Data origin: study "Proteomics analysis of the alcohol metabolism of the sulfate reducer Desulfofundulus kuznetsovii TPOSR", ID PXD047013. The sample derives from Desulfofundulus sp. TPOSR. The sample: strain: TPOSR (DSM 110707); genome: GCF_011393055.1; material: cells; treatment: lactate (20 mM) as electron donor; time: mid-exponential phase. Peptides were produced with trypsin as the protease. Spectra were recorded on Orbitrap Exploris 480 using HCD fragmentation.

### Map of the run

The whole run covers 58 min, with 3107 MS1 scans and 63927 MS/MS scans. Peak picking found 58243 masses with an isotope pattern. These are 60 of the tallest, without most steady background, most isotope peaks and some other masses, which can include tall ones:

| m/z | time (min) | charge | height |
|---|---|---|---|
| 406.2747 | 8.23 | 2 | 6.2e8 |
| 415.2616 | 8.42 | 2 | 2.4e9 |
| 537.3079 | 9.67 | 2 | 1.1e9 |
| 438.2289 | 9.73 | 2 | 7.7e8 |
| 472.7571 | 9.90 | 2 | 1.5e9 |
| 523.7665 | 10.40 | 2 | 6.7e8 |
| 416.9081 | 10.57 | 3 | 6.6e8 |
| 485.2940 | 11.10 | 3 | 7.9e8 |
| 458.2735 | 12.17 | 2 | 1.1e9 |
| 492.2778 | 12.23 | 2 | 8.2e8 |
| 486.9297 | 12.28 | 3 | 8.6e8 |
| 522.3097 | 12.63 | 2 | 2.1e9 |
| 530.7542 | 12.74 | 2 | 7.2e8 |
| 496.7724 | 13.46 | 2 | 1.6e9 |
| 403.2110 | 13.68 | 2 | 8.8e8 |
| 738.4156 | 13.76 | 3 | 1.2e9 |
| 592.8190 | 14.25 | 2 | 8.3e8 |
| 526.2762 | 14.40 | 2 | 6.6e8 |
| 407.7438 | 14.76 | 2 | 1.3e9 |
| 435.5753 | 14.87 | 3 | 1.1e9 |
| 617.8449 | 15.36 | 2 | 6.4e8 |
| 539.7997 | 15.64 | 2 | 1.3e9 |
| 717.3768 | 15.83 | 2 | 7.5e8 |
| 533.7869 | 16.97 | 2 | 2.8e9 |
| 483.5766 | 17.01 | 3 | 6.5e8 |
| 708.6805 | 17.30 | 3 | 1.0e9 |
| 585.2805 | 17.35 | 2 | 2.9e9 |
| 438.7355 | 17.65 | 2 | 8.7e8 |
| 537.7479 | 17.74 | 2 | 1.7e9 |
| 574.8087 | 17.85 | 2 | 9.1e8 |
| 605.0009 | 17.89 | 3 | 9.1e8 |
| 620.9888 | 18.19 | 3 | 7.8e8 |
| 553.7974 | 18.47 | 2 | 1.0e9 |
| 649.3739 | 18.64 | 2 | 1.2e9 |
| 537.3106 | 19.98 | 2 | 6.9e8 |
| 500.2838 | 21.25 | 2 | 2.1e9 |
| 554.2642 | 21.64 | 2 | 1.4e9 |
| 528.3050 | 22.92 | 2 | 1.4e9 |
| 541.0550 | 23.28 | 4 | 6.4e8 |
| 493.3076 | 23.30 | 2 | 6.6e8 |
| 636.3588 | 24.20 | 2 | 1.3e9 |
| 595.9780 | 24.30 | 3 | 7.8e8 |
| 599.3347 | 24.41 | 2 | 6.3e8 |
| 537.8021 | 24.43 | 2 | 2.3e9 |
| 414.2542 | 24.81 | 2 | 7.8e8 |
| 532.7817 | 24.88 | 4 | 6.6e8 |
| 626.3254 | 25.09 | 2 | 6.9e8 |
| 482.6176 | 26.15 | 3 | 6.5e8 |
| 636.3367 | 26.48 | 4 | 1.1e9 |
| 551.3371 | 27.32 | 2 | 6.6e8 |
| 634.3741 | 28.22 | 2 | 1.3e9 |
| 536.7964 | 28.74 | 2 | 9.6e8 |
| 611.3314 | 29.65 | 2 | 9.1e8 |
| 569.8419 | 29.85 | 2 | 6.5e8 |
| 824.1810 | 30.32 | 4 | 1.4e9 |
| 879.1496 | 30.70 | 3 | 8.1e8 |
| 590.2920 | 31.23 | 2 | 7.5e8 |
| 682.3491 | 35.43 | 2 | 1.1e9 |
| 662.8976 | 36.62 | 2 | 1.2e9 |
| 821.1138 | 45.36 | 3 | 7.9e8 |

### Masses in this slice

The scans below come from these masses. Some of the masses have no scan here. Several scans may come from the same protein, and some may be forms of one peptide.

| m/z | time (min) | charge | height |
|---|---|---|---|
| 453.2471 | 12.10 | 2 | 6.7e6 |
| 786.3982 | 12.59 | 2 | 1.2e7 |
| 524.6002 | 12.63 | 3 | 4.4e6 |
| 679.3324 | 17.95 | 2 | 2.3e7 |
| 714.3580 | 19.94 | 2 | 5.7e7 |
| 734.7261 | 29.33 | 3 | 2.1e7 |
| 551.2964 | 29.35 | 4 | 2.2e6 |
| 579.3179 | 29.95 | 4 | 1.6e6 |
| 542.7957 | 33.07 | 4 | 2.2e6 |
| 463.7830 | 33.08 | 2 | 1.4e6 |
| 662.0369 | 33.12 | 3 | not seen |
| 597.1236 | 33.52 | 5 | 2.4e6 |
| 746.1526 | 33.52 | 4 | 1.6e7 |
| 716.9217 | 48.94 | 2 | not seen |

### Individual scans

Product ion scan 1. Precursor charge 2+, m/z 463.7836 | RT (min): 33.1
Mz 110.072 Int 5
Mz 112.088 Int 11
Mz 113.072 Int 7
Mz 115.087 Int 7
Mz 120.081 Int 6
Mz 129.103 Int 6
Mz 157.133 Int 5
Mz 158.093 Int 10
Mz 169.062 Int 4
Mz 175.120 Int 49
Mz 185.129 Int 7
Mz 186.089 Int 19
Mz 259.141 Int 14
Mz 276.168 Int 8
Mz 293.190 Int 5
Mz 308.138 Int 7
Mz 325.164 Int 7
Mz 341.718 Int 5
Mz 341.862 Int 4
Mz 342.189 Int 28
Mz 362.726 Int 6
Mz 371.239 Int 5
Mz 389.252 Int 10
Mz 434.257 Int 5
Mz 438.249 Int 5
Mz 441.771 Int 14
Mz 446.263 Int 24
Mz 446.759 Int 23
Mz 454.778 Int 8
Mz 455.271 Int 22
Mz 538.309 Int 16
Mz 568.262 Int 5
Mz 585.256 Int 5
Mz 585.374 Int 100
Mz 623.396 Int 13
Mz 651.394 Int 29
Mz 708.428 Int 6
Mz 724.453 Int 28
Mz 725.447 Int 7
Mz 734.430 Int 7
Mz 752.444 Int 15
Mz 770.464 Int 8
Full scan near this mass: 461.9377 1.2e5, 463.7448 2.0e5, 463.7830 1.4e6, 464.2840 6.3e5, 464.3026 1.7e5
Likeliest peptide: GQRPVITR
Assignment confidence: 98%
Source protein: Large ribosomal subunit protein uL5 (rplE, A0A1M6G908, Desulfofundulus thermosubterraneus)
Fragment annotation:
585.374  y5
175.120  y1
651.394  b6
342.189  b3
724.453  y6-NH3
455.271  precursor-NH3 2+
186.089  b2
538.309  b5
752.444  b7
259.141  y2-NH3
623.396  a6
112.088  imm. R-NH3
158.093  a2
389.252  y3
276.168  y2
454.778  precursor-H2O 2+
325.164  b3-NH3
734.430  b7-H2O
362.726  y6-NH3 2+
371.239  y6 2+
293.190  y5 2+
169.062  b2-NH3

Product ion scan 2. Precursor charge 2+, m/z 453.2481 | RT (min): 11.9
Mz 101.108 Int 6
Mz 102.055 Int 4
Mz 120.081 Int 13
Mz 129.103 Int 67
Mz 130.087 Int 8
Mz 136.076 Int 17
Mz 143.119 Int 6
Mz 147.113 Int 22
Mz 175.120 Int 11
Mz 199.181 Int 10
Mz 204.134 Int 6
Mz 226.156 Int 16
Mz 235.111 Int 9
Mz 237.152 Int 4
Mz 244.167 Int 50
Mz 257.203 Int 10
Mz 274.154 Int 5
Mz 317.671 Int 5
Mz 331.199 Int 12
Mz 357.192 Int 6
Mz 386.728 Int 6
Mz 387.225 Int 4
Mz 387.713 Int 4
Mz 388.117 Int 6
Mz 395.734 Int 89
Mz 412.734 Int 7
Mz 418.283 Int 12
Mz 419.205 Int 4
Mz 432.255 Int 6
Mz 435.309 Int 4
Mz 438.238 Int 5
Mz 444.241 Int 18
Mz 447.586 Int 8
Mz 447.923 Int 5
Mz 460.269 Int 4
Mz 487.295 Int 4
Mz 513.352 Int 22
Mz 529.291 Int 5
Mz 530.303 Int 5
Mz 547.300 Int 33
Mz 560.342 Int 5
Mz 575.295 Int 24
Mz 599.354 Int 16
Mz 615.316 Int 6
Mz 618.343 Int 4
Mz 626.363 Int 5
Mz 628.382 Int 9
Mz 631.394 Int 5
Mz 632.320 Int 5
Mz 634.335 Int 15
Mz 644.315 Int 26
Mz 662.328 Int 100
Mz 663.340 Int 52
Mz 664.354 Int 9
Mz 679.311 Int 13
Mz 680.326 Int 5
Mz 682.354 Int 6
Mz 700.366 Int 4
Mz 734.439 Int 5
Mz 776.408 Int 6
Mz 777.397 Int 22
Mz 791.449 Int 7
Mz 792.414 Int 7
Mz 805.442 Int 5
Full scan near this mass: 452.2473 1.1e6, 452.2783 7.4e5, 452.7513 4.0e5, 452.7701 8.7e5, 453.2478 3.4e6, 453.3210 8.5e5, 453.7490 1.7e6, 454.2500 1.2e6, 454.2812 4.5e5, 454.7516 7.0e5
Likeliest peptide: DFRGVSPK
Assignment confidence: 99%
Source protein: Large ribosomal subunit protein uL5 (rplE, A0A1M6G908, Desulfofundulus thermosubterraneus)
Fragment annotation:
662.328  b6
395.734  y7 2+
129.103  y1-H2O
244.167  y2
547.300  a5
644.315  b6-H2O
575.295  b5
147.113  y1
444.241  precursor-H2O 2+
226.156  y2-H2O
634.335  a6
120.081  imm. F
331.199  y3
235.111  a2
130.087  y1-NH3
386.728  y7-H2O 2+
101.108  imm. K
626.363  y6-NH3
487.295  y5
419.205  b3
460.269  FRGV internal
387.225  y7-NH3 2+

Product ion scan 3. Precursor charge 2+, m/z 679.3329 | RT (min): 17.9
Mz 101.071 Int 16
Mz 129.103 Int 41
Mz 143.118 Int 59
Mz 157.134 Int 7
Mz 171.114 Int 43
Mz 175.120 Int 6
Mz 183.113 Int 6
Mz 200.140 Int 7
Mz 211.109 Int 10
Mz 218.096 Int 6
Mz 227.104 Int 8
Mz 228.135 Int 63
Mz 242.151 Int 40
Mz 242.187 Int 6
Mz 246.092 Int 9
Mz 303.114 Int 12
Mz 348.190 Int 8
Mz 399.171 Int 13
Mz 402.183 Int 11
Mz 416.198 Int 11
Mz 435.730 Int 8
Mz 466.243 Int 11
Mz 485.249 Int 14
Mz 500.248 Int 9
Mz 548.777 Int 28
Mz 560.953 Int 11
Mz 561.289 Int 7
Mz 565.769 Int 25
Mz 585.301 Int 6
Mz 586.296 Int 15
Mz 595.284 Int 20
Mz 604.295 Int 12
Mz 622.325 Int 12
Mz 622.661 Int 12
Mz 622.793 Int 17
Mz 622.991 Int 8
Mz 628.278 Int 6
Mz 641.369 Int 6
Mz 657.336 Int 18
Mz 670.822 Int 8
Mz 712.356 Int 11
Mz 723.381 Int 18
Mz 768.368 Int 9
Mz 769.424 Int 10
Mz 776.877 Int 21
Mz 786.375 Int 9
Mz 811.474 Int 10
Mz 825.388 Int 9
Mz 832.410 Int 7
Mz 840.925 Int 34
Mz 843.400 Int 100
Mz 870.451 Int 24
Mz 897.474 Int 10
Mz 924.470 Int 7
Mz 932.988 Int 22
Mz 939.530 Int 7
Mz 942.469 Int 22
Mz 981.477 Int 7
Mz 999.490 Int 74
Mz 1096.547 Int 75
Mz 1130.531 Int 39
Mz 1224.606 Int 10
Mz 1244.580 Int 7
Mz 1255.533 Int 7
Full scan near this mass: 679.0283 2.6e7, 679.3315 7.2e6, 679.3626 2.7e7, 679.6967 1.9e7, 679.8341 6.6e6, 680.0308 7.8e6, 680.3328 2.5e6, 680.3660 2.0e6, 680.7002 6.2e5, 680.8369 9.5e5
Likeliest peptide: INMGVGEATHNSK
Assignment confidence: 99%
Source protein: Large ribosomal subunit protein uL5 (rplE, A0A1M6G908, Desulfofundulus thermosubterraneus)
Fragment annotation:
843.400  y8
999.490  y10
228.135  b2
129.103  y1-H2O
1130.531  y11
565.769  y11 2+
942.469  y9
657.336  y6
622.793  y12 2+
586.296  y5
485.249  y4
399.171  b4-NH3
303.114  NMG internal
416.198  b4
402.183  NMGV internal
211.109  b2-NH3
786.375  y7
825.388  y8-H2O
768.368  y7-H2O
246.092  NM internal
500.248  y10 2+
670.822  precursor-NH3 2+
348.190  y3
1244.580  y12
981.477  y10-H2O
200.140  a2
218.096  NM-CO internal

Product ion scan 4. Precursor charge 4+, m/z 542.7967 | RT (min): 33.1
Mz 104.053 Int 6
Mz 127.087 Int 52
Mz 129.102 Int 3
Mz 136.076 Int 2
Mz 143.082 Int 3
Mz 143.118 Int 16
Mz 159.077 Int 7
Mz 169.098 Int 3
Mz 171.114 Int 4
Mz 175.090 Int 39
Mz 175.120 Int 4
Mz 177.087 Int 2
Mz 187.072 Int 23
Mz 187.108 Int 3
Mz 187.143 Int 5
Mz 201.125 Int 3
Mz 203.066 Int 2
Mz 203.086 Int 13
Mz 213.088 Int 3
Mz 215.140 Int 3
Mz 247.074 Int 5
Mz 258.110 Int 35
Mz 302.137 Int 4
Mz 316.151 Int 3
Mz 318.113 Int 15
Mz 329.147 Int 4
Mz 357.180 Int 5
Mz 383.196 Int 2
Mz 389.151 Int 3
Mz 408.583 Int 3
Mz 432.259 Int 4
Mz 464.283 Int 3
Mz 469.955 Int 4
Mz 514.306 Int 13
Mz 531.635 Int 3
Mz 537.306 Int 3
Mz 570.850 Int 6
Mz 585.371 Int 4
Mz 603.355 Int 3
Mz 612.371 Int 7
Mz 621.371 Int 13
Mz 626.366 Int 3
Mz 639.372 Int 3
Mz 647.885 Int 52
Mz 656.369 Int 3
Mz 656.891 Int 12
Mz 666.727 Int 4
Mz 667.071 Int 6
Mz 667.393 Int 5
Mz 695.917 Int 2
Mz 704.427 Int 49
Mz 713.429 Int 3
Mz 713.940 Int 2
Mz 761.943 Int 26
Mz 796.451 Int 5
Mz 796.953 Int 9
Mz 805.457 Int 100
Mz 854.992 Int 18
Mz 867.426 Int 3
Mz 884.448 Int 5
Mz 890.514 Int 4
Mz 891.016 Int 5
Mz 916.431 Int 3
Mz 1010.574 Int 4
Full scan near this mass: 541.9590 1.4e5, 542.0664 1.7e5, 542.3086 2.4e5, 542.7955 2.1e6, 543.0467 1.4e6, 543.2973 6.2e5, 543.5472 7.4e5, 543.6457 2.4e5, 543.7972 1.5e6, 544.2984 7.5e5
Likeliest peptide: AMDAAVSDLAT(-18.01)ITGQRPVITR
Assignment confidence: 70%
Alternative assignments: AMDAAVSD(-18.01)LATITGQRPVITR 15%; anything else 15%
The peaks do not settle the modification site.
Source protein: Large ribosomal subunit protein uL5 (rplE, A0A1M6G908, Desulfofundulus thermosubterraneus)
Fragment annotation (first sequence):
805.457  y15 2+
647.885  y12 2+
704.427  y13 2+
175.090  a2
258.110  DAA internal
761.943  y14 2+
187.072  DA internal
854.992  y16 2+
143.118  AV-CO internal
318.113  b3
514.306  y9 2+
203.086  b2
796.953  y15-NH3 2+
612.371  y11 2+
159.077  TG internal
570.850  y10 2+
104.053  imm. M
187.143  IT-CO internal
796.451  y15-H2O 2+
247.074  MD internal
891.016  y17 2+ iso1
357.180  DAAV internal
175.120  y1
1010.574  y9-NH3
171.114  AV internal
302.137  VSD internal
432.259  y12 3+
585.371  y5
890.514  y17 2+
469.955  y13 3+
603.355  y11-H2O 2+
639.372  y12-NH3 2+
389.151  b4
316.151  SDL internal
408.583  y11 3+
143.082  AA internal
187.108  VS internal
169.098  VS-H2O internal
537.306  y15 3+
215.140  IT internal
383.196  DLAT(-18.01) internal
203.066  SD internal
695.917  y13-NH3 2+

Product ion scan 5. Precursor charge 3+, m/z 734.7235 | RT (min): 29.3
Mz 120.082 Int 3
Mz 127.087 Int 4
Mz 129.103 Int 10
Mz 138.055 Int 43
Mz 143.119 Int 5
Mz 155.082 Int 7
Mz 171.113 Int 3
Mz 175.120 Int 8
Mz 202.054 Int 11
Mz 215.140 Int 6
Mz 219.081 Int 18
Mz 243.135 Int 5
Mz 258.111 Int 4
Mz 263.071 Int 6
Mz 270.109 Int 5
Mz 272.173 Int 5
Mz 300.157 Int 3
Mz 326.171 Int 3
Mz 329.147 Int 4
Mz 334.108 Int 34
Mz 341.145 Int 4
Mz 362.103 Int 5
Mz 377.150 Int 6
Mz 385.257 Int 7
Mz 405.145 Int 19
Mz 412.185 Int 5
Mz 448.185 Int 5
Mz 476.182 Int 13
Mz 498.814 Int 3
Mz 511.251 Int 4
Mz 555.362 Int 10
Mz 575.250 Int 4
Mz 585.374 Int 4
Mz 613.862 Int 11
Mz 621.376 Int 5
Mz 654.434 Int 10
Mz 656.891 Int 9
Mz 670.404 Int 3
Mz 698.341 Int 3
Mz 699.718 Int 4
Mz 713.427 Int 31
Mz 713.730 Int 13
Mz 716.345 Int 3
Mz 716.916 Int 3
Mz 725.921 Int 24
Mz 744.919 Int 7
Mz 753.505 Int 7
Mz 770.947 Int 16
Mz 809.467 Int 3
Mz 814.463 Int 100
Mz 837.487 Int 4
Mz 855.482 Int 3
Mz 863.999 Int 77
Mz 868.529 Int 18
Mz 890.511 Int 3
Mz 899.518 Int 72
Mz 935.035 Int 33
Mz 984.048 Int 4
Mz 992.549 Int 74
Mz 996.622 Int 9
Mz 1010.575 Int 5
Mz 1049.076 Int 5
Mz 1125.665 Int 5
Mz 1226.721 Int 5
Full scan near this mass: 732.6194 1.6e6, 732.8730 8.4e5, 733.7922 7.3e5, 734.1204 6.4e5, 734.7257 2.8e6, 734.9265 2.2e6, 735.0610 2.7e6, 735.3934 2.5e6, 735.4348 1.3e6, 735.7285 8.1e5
Likeliest peptide: AM(+15.99)DAAVSDLATITGQRPVITR
Assignment confidence: 99%
Source protein: Large ribosomal subunit protein uL5 (rplE, A0A1M6G908, Desulfofundulus thermosubterraneus)
Fragment annotation:
814.463  y15 2+
863.999  y16 2+
992.549  y19 2+
899.518  y17 2+
334.108  b3
935.035  y18 2+
713.427  y13 2+
405.145  b4
219.081  b2
770.947  y14 2+
476.182  b5
656.891  y12 2+
175.120  y1
155.082  b2-CH4SO
215.140  TI internal
263.071  M(+15.99)D internal
377.150  a4
270.109  b3-CH4SO
448.185  a5
621.376  y11 2+
412.185  b5-CH4SO
1010.575  y9-NH3
143.119  AV-CO internal
575.250  b6
585.374  y5
511.251  b6-CH4SO
258.111  DAA internal
341.145  b4-CH4SO
300.157  DLA internal
171.113  AV internal
855.482  y16-NH3 2+
890.511  y17-H2O 2+
Likely interfering peptide: ELTEKDVVGILPR [z=2] - b2 243.135, y2 272.173, y3 385.257, y5 555.362, y6 654.434, b6 716.345, y7 753.505, y8 868.529, y9 996.622, y10 1125.665, y11 1226.721

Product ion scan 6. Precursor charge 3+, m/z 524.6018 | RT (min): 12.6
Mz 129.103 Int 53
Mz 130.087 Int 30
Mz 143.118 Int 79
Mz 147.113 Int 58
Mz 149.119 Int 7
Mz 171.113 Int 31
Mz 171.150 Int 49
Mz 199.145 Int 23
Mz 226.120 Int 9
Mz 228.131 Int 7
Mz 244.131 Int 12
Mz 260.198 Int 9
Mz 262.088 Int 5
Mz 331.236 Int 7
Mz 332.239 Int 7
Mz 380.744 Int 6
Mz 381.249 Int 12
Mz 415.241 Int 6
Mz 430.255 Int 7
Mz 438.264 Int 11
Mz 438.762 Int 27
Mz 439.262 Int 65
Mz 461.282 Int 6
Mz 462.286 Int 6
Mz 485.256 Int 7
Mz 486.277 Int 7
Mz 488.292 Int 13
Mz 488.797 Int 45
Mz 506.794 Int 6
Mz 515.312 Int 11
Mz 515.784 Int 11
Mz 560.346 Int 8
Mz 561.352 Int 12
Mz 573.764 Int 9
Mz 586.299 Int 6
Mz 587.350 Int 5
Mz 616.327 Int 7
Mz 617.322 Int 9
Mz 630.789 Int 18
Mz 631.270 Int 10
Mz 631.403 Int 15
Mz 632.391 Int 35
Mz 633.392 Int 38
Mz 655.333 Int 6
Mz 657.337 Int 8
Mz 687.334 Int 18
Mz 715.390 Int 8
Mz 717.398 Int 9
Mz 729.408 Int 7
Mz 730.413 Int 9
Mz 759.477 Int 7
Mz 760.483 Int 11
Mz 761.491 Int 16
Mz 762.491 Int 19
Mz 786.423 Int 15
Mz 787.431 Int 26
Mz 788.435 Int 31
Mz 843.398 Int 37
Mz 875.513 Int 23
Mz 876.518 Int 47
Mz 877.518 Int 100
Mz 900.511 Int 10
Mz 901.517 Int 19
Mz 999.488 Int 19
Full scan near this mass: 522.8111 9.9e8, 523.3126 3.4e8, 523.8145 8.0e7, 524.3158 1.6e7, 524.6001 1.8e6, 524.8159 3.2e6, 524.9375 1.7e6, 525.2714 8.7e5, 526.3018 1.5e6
Relative to scan 3, the neutral mass is about 214.13 Da heavier. Recurring here: scan 3's y4, y5, y6, y8 and y10.
Likeliest peptide: VVINM(+15.99)GVGEATHNSK
Assignment confidence: 99%
Source protein: Large ribosomal subunit protein uL5 (rplE, A0A1M6G908, Desulfofundulus thermosubterraneus)
Fragment annotation:
147.113  y1
129.103  y1-H2O
171.150  a2
843.398  y8
130.087  y1-NH3
199.145  b2
999.488  y10
630.789  y12 2+
687.334  y13 2+
786.423  b8
573.764  y11 2+
657.337  y6
729.408  b7
485.256  y4
586.299  y5
655.333  y13-CH4SO 2+

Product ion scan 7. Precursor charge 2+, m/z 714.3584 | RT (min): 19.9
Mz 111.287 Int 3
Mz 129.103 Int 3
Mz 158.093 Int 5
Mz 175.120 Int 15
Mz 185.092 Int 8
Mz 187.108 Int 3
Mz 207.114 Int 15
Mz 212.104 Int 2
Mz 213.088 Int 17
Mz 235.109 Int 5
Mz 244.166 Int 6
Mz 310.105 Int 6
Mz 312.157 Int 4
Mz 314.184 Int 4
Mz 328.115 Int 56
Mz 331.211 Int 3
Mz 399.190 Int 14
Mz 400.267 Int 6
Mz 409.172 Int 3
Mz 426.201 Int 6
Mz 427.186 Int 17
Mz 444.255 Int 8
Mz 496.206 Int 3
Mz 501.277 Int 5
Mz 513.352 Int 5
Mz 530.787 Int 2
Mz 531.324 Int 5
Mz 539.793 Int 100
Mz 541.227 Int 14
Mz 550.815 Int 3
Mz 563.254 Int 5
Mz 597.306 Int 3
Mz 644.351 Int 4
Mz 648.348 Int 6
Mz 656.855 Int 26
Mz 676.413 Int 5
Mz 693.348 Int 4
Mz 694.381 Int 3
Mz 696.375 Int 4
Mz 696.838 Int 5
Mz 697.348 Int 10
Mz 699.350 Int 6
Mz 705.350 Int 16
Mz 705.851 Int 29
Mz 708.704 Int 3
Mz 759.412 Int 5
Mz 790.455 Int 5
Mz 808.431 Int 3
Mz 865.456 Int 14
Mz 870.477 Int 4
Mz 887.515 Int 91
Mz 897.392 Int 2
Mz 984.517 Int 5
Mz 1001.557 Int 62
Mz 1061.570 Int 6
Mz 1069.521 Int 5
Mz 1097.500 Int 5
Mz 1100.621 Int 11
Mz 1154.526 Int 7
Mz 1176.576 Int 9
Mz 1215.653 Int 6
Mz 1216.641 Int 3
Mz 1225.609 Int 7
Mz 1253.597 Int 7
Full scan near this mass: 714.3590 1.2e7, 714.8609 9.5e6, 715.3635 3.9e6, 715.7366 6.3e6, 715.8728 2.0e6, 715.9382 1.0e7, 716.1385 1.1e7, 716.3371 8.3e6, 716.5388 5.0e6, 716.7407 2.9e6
Likeliest peptide: SFDGRGNYSLGVR
Assignment confidence: 99%
Source protein: Large ribosomal subunit protein uL5 (rplE, A0A1M6G908, Desulfofundulus thermosubterraneus)
Fragment annotation:
539.793  y10 2+
705.851  precursor-NH3 2+
705.350  precursor-H2O 2+
175.120  y1
207.114  a2
865.456  y8
1176.576  y11-NH3
1154.526  b11
1253.597  b12
1061.570  y10-NH3
235.109  b2
1097.500  b10
531.324  y5
158.093  y1-NH3
563.254  b5
314.184  y3-NH3
597.306  y11 2+
331.211  y3
694.381  y6
808.431  y7
897.392  b8
530.787  y10-H2O 2+

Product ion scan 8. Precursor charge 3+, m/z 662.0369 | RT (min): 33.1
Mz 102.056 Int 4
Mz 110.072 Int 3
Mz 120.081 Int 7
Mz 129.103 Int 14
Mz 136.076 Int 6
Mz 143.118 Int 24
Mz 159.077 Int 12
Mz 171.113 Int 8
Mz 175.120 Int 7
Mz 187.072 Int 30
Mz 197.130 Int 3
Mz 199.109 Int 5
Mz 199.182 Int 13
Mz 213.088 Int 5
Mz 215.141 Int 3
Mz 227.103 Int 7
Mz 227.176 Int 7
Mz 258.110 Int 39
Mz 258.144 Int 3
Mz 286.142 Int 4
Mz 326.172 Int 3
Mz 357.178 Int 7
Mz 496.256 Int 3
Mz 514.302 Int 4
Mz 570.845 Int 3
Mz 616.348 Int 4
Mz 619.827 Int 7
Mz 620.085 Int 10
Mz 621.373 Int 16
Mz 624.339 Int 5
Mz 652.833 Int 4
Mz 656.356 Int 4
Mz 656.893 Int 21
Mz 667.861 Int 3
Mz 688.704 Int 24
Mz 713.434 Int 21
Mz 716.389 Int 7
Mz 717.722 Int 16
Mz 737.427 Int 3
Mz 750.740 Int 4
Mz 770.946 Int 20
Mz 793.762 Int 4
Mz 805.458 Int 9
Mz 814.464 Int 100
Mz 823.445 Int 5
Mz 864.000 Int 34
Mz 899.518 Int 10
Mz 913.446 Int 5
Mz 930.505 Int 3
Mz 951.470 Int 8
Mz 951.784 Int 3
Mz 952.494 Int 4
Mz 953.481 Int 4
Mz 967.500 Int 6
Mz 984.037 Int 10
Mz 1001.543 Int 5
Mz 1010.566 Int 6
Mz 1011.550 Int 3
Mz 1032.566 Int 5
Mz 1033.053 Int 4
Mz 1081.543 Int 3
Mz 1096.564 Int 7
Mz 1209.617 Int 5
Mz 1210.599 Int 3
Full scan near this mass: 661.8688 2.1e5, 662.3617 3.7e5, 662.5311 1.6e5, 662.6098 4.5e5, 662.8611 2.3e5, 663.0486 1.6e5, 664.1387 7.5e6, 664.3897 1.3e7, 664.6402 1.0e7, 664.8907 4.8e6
Compared with scan 5, the neutral mass is about 218.06 Da lighter. The peaks in common include scan 5's y1, y11 2+, y12 2+, y13 2+, y14 2+, y15 2+, y16 2+ and y17 2+.
Likeliest peptide: DAAVSDLATITGQRPVITR
Assignment confidence: 99%
Source protein: Large ribosomal subunit protein uL5 (rplE, A0A1M6G908, Desulfofundulus thermosubterraneus)
Fragment annotation:
814.464  y15 2+
258.110  b3
864.000  y16 2+
187.072  b2
143.118  AV-CO internal
713.434  y13 2+
656.893  y12 2+
770.946  y14 2+
621.373  y11 2+
159.077  a2
899.518  y17 2+
805.458  y15-H2O 2+
171.113  AV internal
175.120  y1
357.178  b4
514.302  y9 2+
656.356  precursor-NH3 3+
215.141  TI internal
258.144  AVS internal
197.130  PV internal
570.845  y10 2+

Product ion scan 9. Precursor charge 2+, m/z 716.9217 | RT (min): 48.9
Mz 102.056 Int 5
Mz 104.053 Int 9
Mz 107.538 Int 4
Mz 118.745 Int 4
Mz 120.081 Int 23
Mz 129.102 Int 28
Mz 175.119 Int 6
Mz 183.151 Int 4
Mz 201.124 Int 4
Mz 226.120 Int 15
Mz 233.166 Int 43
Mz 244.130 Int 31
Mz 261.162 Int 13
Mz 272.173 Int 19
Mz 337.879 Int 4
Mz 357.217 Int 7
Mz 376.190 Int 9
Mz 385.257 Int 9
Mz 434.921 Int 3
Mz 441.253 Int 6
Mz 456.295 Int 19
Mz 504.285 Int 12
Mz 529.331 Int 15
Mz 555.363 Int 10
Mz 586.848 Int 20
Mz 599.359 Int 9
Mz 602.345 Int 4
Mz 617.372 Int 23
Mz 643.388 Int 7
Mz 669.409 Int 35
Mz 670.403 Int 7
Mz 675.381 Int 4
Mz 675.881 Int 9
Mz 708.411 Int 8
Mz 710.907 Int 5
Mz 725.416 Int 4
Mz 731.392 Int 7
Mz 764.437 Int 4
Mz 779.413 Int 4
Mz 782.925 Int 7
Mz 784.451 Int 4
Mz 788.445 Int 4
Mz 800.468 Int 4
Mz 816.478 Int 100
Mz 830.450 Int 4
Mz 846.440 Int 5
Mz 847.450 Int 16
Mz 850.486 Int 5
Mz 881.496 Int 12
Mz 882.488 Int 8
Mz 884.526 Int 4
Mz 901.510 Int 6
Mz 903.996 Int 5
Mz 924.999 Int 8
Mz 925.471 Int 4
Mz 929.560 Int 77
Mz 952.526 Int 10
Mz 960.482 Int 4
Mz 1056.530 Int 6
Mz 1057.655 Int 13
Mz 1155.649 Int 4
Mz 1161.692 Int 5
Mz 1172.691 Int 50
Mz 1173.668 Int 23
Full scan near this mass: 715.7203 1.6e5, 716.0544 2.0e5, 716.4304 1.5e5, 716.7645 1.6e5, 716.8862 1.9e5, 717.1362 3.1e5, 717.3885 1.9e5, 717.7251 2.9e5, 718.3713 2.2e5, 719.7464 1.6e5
Likeliest peptide: FIDKLFNVALPR
Assignment confidence: 99%
Source protein: Large ribosomal subunit protein uL5 (rplE, A0A1M6G908, Desulfofundulus thermosubterraneus)
Fragment annotation:
816.478  y7
929.560  y8
1172.691  y10
233.166  a2
669.409  y6
244.130  DK internal
120.081  imm. F
617.372  b5
586.848  y10 2+
272.173  y2
456.295  y4
529.331  y9 2+
1057.655  y9
261.162  b2
504.285  b4
555.363  y5
385.257  y3
376.190  b3
599.359  b5-H2O
708.411  precursor-NH3 2+
357.217  IDK internal
643.388  y11 2+
175.119  y1
1155.649  y10-NH3
764.437  b6

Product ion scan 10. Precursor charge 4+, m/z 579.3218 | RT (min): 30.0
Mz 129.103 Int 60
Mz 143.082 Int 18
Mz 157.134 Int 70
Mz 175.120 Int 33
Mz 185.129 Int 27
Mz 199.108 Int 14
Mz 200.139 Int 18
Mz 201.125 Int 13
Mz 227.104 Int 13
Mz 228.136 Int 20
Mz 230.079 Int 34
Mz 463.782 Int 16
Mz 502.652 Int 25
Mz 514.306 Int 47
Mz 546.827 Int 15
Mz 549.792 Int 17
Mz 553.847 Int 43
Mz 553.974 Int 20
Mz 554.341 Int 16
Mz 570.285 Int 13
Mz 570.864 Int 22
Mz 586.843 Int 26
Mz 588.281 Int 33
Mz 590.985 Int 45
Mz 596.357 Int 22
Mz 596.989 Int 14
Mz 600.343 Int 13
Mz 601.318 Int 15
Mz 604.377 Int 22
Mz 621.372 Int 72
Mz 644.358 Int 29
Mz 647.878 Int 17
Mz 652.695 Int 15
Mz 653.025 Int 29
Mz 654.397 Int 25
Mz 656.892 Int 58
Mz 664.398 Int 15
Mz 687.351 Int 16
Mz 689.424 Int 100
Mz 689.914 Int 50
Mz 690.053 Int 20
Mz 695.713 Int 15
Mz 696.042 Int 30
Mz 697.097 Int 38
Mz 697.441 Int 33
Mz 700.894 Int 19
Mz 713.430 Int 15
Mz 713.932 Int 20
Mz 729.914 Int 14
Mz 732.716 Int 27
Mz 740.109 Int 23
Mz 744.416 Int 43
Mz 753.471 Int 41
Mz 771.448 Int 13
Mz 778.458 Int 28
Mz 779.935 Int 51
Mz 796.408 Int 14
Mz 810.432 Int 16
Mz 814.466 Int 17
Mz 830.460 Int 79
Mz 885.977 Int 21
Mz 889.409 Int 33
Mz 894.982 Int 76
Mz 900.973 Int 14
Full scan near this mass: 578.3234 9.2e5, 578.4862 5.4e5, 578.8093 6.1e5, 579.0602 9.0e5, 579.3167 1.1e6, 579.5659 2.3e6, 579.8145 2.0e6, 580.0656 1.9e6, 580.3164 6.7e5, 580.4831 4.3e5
Against scan 8, the neutral mass is about 330.17 Da heavier. Recurring here: scan 8's y1, y9 2+, y11 2+, y12 2+, y13 2+ and y15 2+. Moved by the same mass: scan 8's b3 to 588.281 (b6 here), b4 to 687.351 (b7 here).
Likeliest peptide: KAMDAAVSDLATITGQRPVITR
Assignment confidence: 90%
Source protein: Large ribosomal subunit protein uL5 (rplE, A0A1M6G908, Desulfofundulus thermosubterraneus)
Fragment annotation:
621.372  y11 2+
656.892  y12 2+
514.306  y9 2+
588.281  b6
175.120  y1
889.409  b9
713.932  y13 2+ iso1
200.139  b2
647.878  y12-H2O 2+
814.466  y15 2+
463.782  y8 2+
687.351  b7
713.430  y13 2+

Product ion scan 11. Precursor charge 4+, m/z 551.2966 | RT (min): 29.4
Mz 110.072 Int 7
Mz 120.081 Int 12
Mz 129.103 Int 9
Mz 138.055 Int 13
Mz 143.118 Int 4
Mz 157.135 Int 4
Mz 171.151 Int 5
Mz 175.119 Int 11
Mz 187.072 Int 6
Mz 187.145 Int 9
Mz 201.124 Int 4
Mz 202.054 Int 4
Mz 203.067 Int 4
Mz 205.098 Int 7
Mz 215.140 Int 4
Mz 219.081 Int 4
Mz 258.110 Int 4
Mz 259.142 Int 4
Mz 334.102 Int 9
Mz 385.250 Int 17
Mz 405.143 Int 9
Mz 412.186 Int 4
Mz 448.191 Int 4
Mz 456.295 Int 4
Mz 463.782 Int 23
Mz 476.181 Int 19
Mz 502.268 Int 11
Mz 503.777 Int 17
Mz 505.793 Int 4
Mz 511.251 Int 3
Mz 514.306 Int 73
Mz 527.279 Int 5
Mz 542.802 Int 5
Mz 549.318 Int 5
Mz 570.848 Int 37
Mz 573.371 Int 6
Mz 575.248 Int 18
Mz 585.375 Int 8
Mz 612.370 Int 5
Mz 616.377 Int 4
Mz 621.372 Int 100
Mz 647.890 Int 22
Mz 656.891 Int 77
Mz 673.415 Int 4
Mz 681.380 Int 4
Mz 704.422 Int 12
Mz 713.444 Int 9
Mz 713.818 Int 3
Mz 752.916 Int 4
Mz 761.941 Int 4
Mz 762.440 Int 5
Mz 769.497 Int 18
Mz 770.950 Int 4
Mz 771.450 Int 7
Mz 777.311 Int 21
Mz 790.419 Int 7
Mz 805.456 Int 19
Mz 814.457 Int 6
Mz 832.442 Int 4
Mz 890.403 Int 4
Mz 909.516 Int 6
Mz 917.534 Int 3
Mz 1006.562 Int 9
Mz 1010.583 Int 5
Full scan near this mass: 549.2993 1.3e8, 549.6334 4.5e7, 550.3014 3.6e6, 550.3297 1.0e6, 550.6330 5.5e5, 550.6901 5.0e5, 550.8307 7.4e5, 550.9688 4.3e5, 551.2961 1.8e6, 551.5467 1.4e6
Same neutral mass as scan 5, at another charge and at about the same time. Recurring here: that scan's b5, b6, y1, y5, y11 2+, y12 2+, y14 2+ and y15 2+.
Likeliest peptide: AM(+15.99)DAAVSDLATITGQRPVITR
Assignment confidence: 99%
Source protein: Large ribosomal subunit protein uL5 (rplE, A0A1M6G908, Desulfofundulus thermosubterraneus)
Fragment annotation:
621.372  y11 2+
656.891  y12 2+
514.306  y9 2+
570.848  y10 2+
463.782  y8 2+
647.890  y12-H2O 2+
777.311  b8
476.181  b5
805.456  y15-H2O 2+
575.248  b6
704.422  y13-H2O 2+
175.119  y1
187.145  TI-CO internal
405.143  b4
585.375  y5
771.450  y14 2+ iso1
814.457  y15 2+
187.072  DA internal
762.440  y14-NH3 2+
1010.583  y9-NH3
612.370  y11-H2O 2+
258.110  DAA internal
505.793  y9-NH3 2+
219.081  b2
770.950  y14 2+
761.941  y14-H2O 2+
215.140  TI internal
890.403  b9
203.067  SD internal
259.142  y2-NH3
412.186  b5-CH4SO
448.191  a5
511.251  b6-CH4SO

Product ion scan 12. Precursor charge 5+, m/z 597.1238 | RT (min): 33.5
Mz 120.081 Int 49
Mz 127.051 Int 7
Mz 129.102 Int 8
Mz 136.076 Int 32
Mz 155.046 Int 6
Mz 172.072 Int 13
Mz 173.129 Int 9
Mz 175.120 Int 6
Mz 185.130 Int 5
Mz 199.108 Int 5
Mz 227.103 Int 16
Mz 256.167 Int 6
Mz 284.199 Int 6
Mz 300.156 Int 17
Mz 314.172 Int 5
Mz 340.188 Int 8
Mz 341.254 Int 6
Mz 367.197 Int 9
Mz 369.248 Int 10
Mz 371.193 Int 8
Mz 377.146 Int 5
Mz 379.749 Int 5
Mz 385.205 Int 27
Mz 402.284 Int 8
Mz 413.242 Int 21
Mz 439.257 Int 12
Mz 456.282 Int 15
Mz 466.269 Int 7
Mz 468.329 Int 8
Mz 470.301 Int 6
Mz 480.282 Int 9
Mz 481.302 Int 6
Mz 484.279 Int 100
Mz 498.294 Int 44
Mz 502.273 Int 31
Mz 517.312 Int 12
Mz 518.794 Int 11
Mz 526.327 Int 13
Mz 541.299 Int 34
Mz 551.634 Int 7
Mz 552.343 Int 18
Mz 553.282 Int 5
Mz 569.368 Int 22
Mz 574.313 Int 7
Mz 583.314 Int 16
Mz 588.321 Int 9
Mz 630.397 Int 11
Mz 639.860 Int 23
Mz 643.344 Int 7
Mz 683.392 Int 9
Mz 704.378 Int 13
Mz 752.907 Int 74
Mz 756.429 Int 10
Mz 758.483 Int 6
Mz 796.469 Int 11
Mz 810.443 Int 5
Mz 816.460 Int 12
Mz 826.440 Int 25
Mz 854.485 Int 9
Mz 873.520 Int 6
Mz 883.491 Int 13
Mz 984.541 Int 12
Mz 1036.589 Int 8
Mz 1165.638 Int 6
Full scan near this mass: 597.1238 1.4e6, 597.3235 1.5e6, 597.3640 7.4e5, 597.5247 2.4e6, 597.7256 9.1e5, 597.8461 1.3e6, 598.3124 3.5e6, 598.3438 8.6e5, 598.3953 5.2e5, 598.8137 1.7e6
Likeliest peptide: GNYSLGVREQLIFPEIEYDKIDKVR
Assignment confidence: 99%
Source protein: Large ribosomal subunit protein uL5 (rplE, A0A1M6G908, Desulfofundulus thermosubterraneus)
Fragment annotation:
484.279  EQLI internal
752.907  y12 2+
120.081  imm. F
136.076  imm. Y
502.273  y12 3+
826.440  y13 2+
639.860  y10 2+
583.314  y9 2+
456.282  IDKV internal
172.072  b2
704.378  y11 2+
517.312  y4
816.460  y20 3+
518.794  y8 2+
630.397  y5
1036.589  y8
402.284  y3
371.193  EQL internal
574.313  y9-H2O 2+
155.046  b2-NH3
758.483  y6
1165.638  y9
175.120  y1
873.520  y7
379.749  y6 2+
Likely interfering peptide: LPEVLEELPR [z=2] - b3 340.188, b4 439.257, b5 552.343, y5 643.344, y6 756.429, y8 984.541

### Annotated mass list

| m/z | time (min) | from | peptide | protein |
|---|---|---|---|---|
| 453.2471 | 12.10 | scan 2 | DFRGVSPK | rplE |
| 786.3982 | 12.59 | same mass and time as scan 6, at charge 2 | VVINM(+15.99)GVGEATHNSK | rplE |
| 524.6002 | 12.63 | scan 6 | VVINM(+15.99)GVGEATHNSK | rplE |
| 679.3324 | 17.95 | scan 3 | INMGVGEATHNSK | rplE |
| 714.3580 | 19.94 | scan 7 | SFDGRGNYSLGVR | rplE |
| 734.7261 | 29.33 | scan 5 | AM(+15.99)DAAVSDLATITGQRPVITR | rplE |
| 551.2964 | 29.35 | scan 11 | AM(+15.99)DAAVSDLATITGQRPVITR | rplE |
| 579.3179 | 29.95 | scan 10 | KAMDAAVSDLATITGQRPVITR | rplE |
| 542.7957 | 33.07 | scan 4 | AMDAAVSDLAT(-18.01)ITGQRPVITR (site uncertain) | rplE |
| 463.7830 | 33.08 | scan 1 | GQRPVITR | rplE |
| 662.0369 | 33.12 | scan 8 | DAAVSDLATITGQRPVITR | rplE |
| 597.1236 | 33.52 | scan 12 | GNYSLGVREQLIFPEIEYDKIDKVR | rplE |
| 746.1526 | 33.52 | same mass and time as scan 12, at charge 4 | GNYSLGVREQLIFPEIEYDKIDKVR | rplE |
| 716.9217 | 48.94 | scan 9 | FIDKLFNVALPR | rplE |

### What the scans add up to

- Scans 1, 2, 3, 4, 5, 6, 7, 8, 9, 10, 11 and 12: 10 peptides of Large ribosomal subunit protein uL5 (rplE, A0A1M6G908, Desulfofundulus thermosubterraneus). These scans cover residues 34-69, 99-110 and 113-150 of its 180 residues.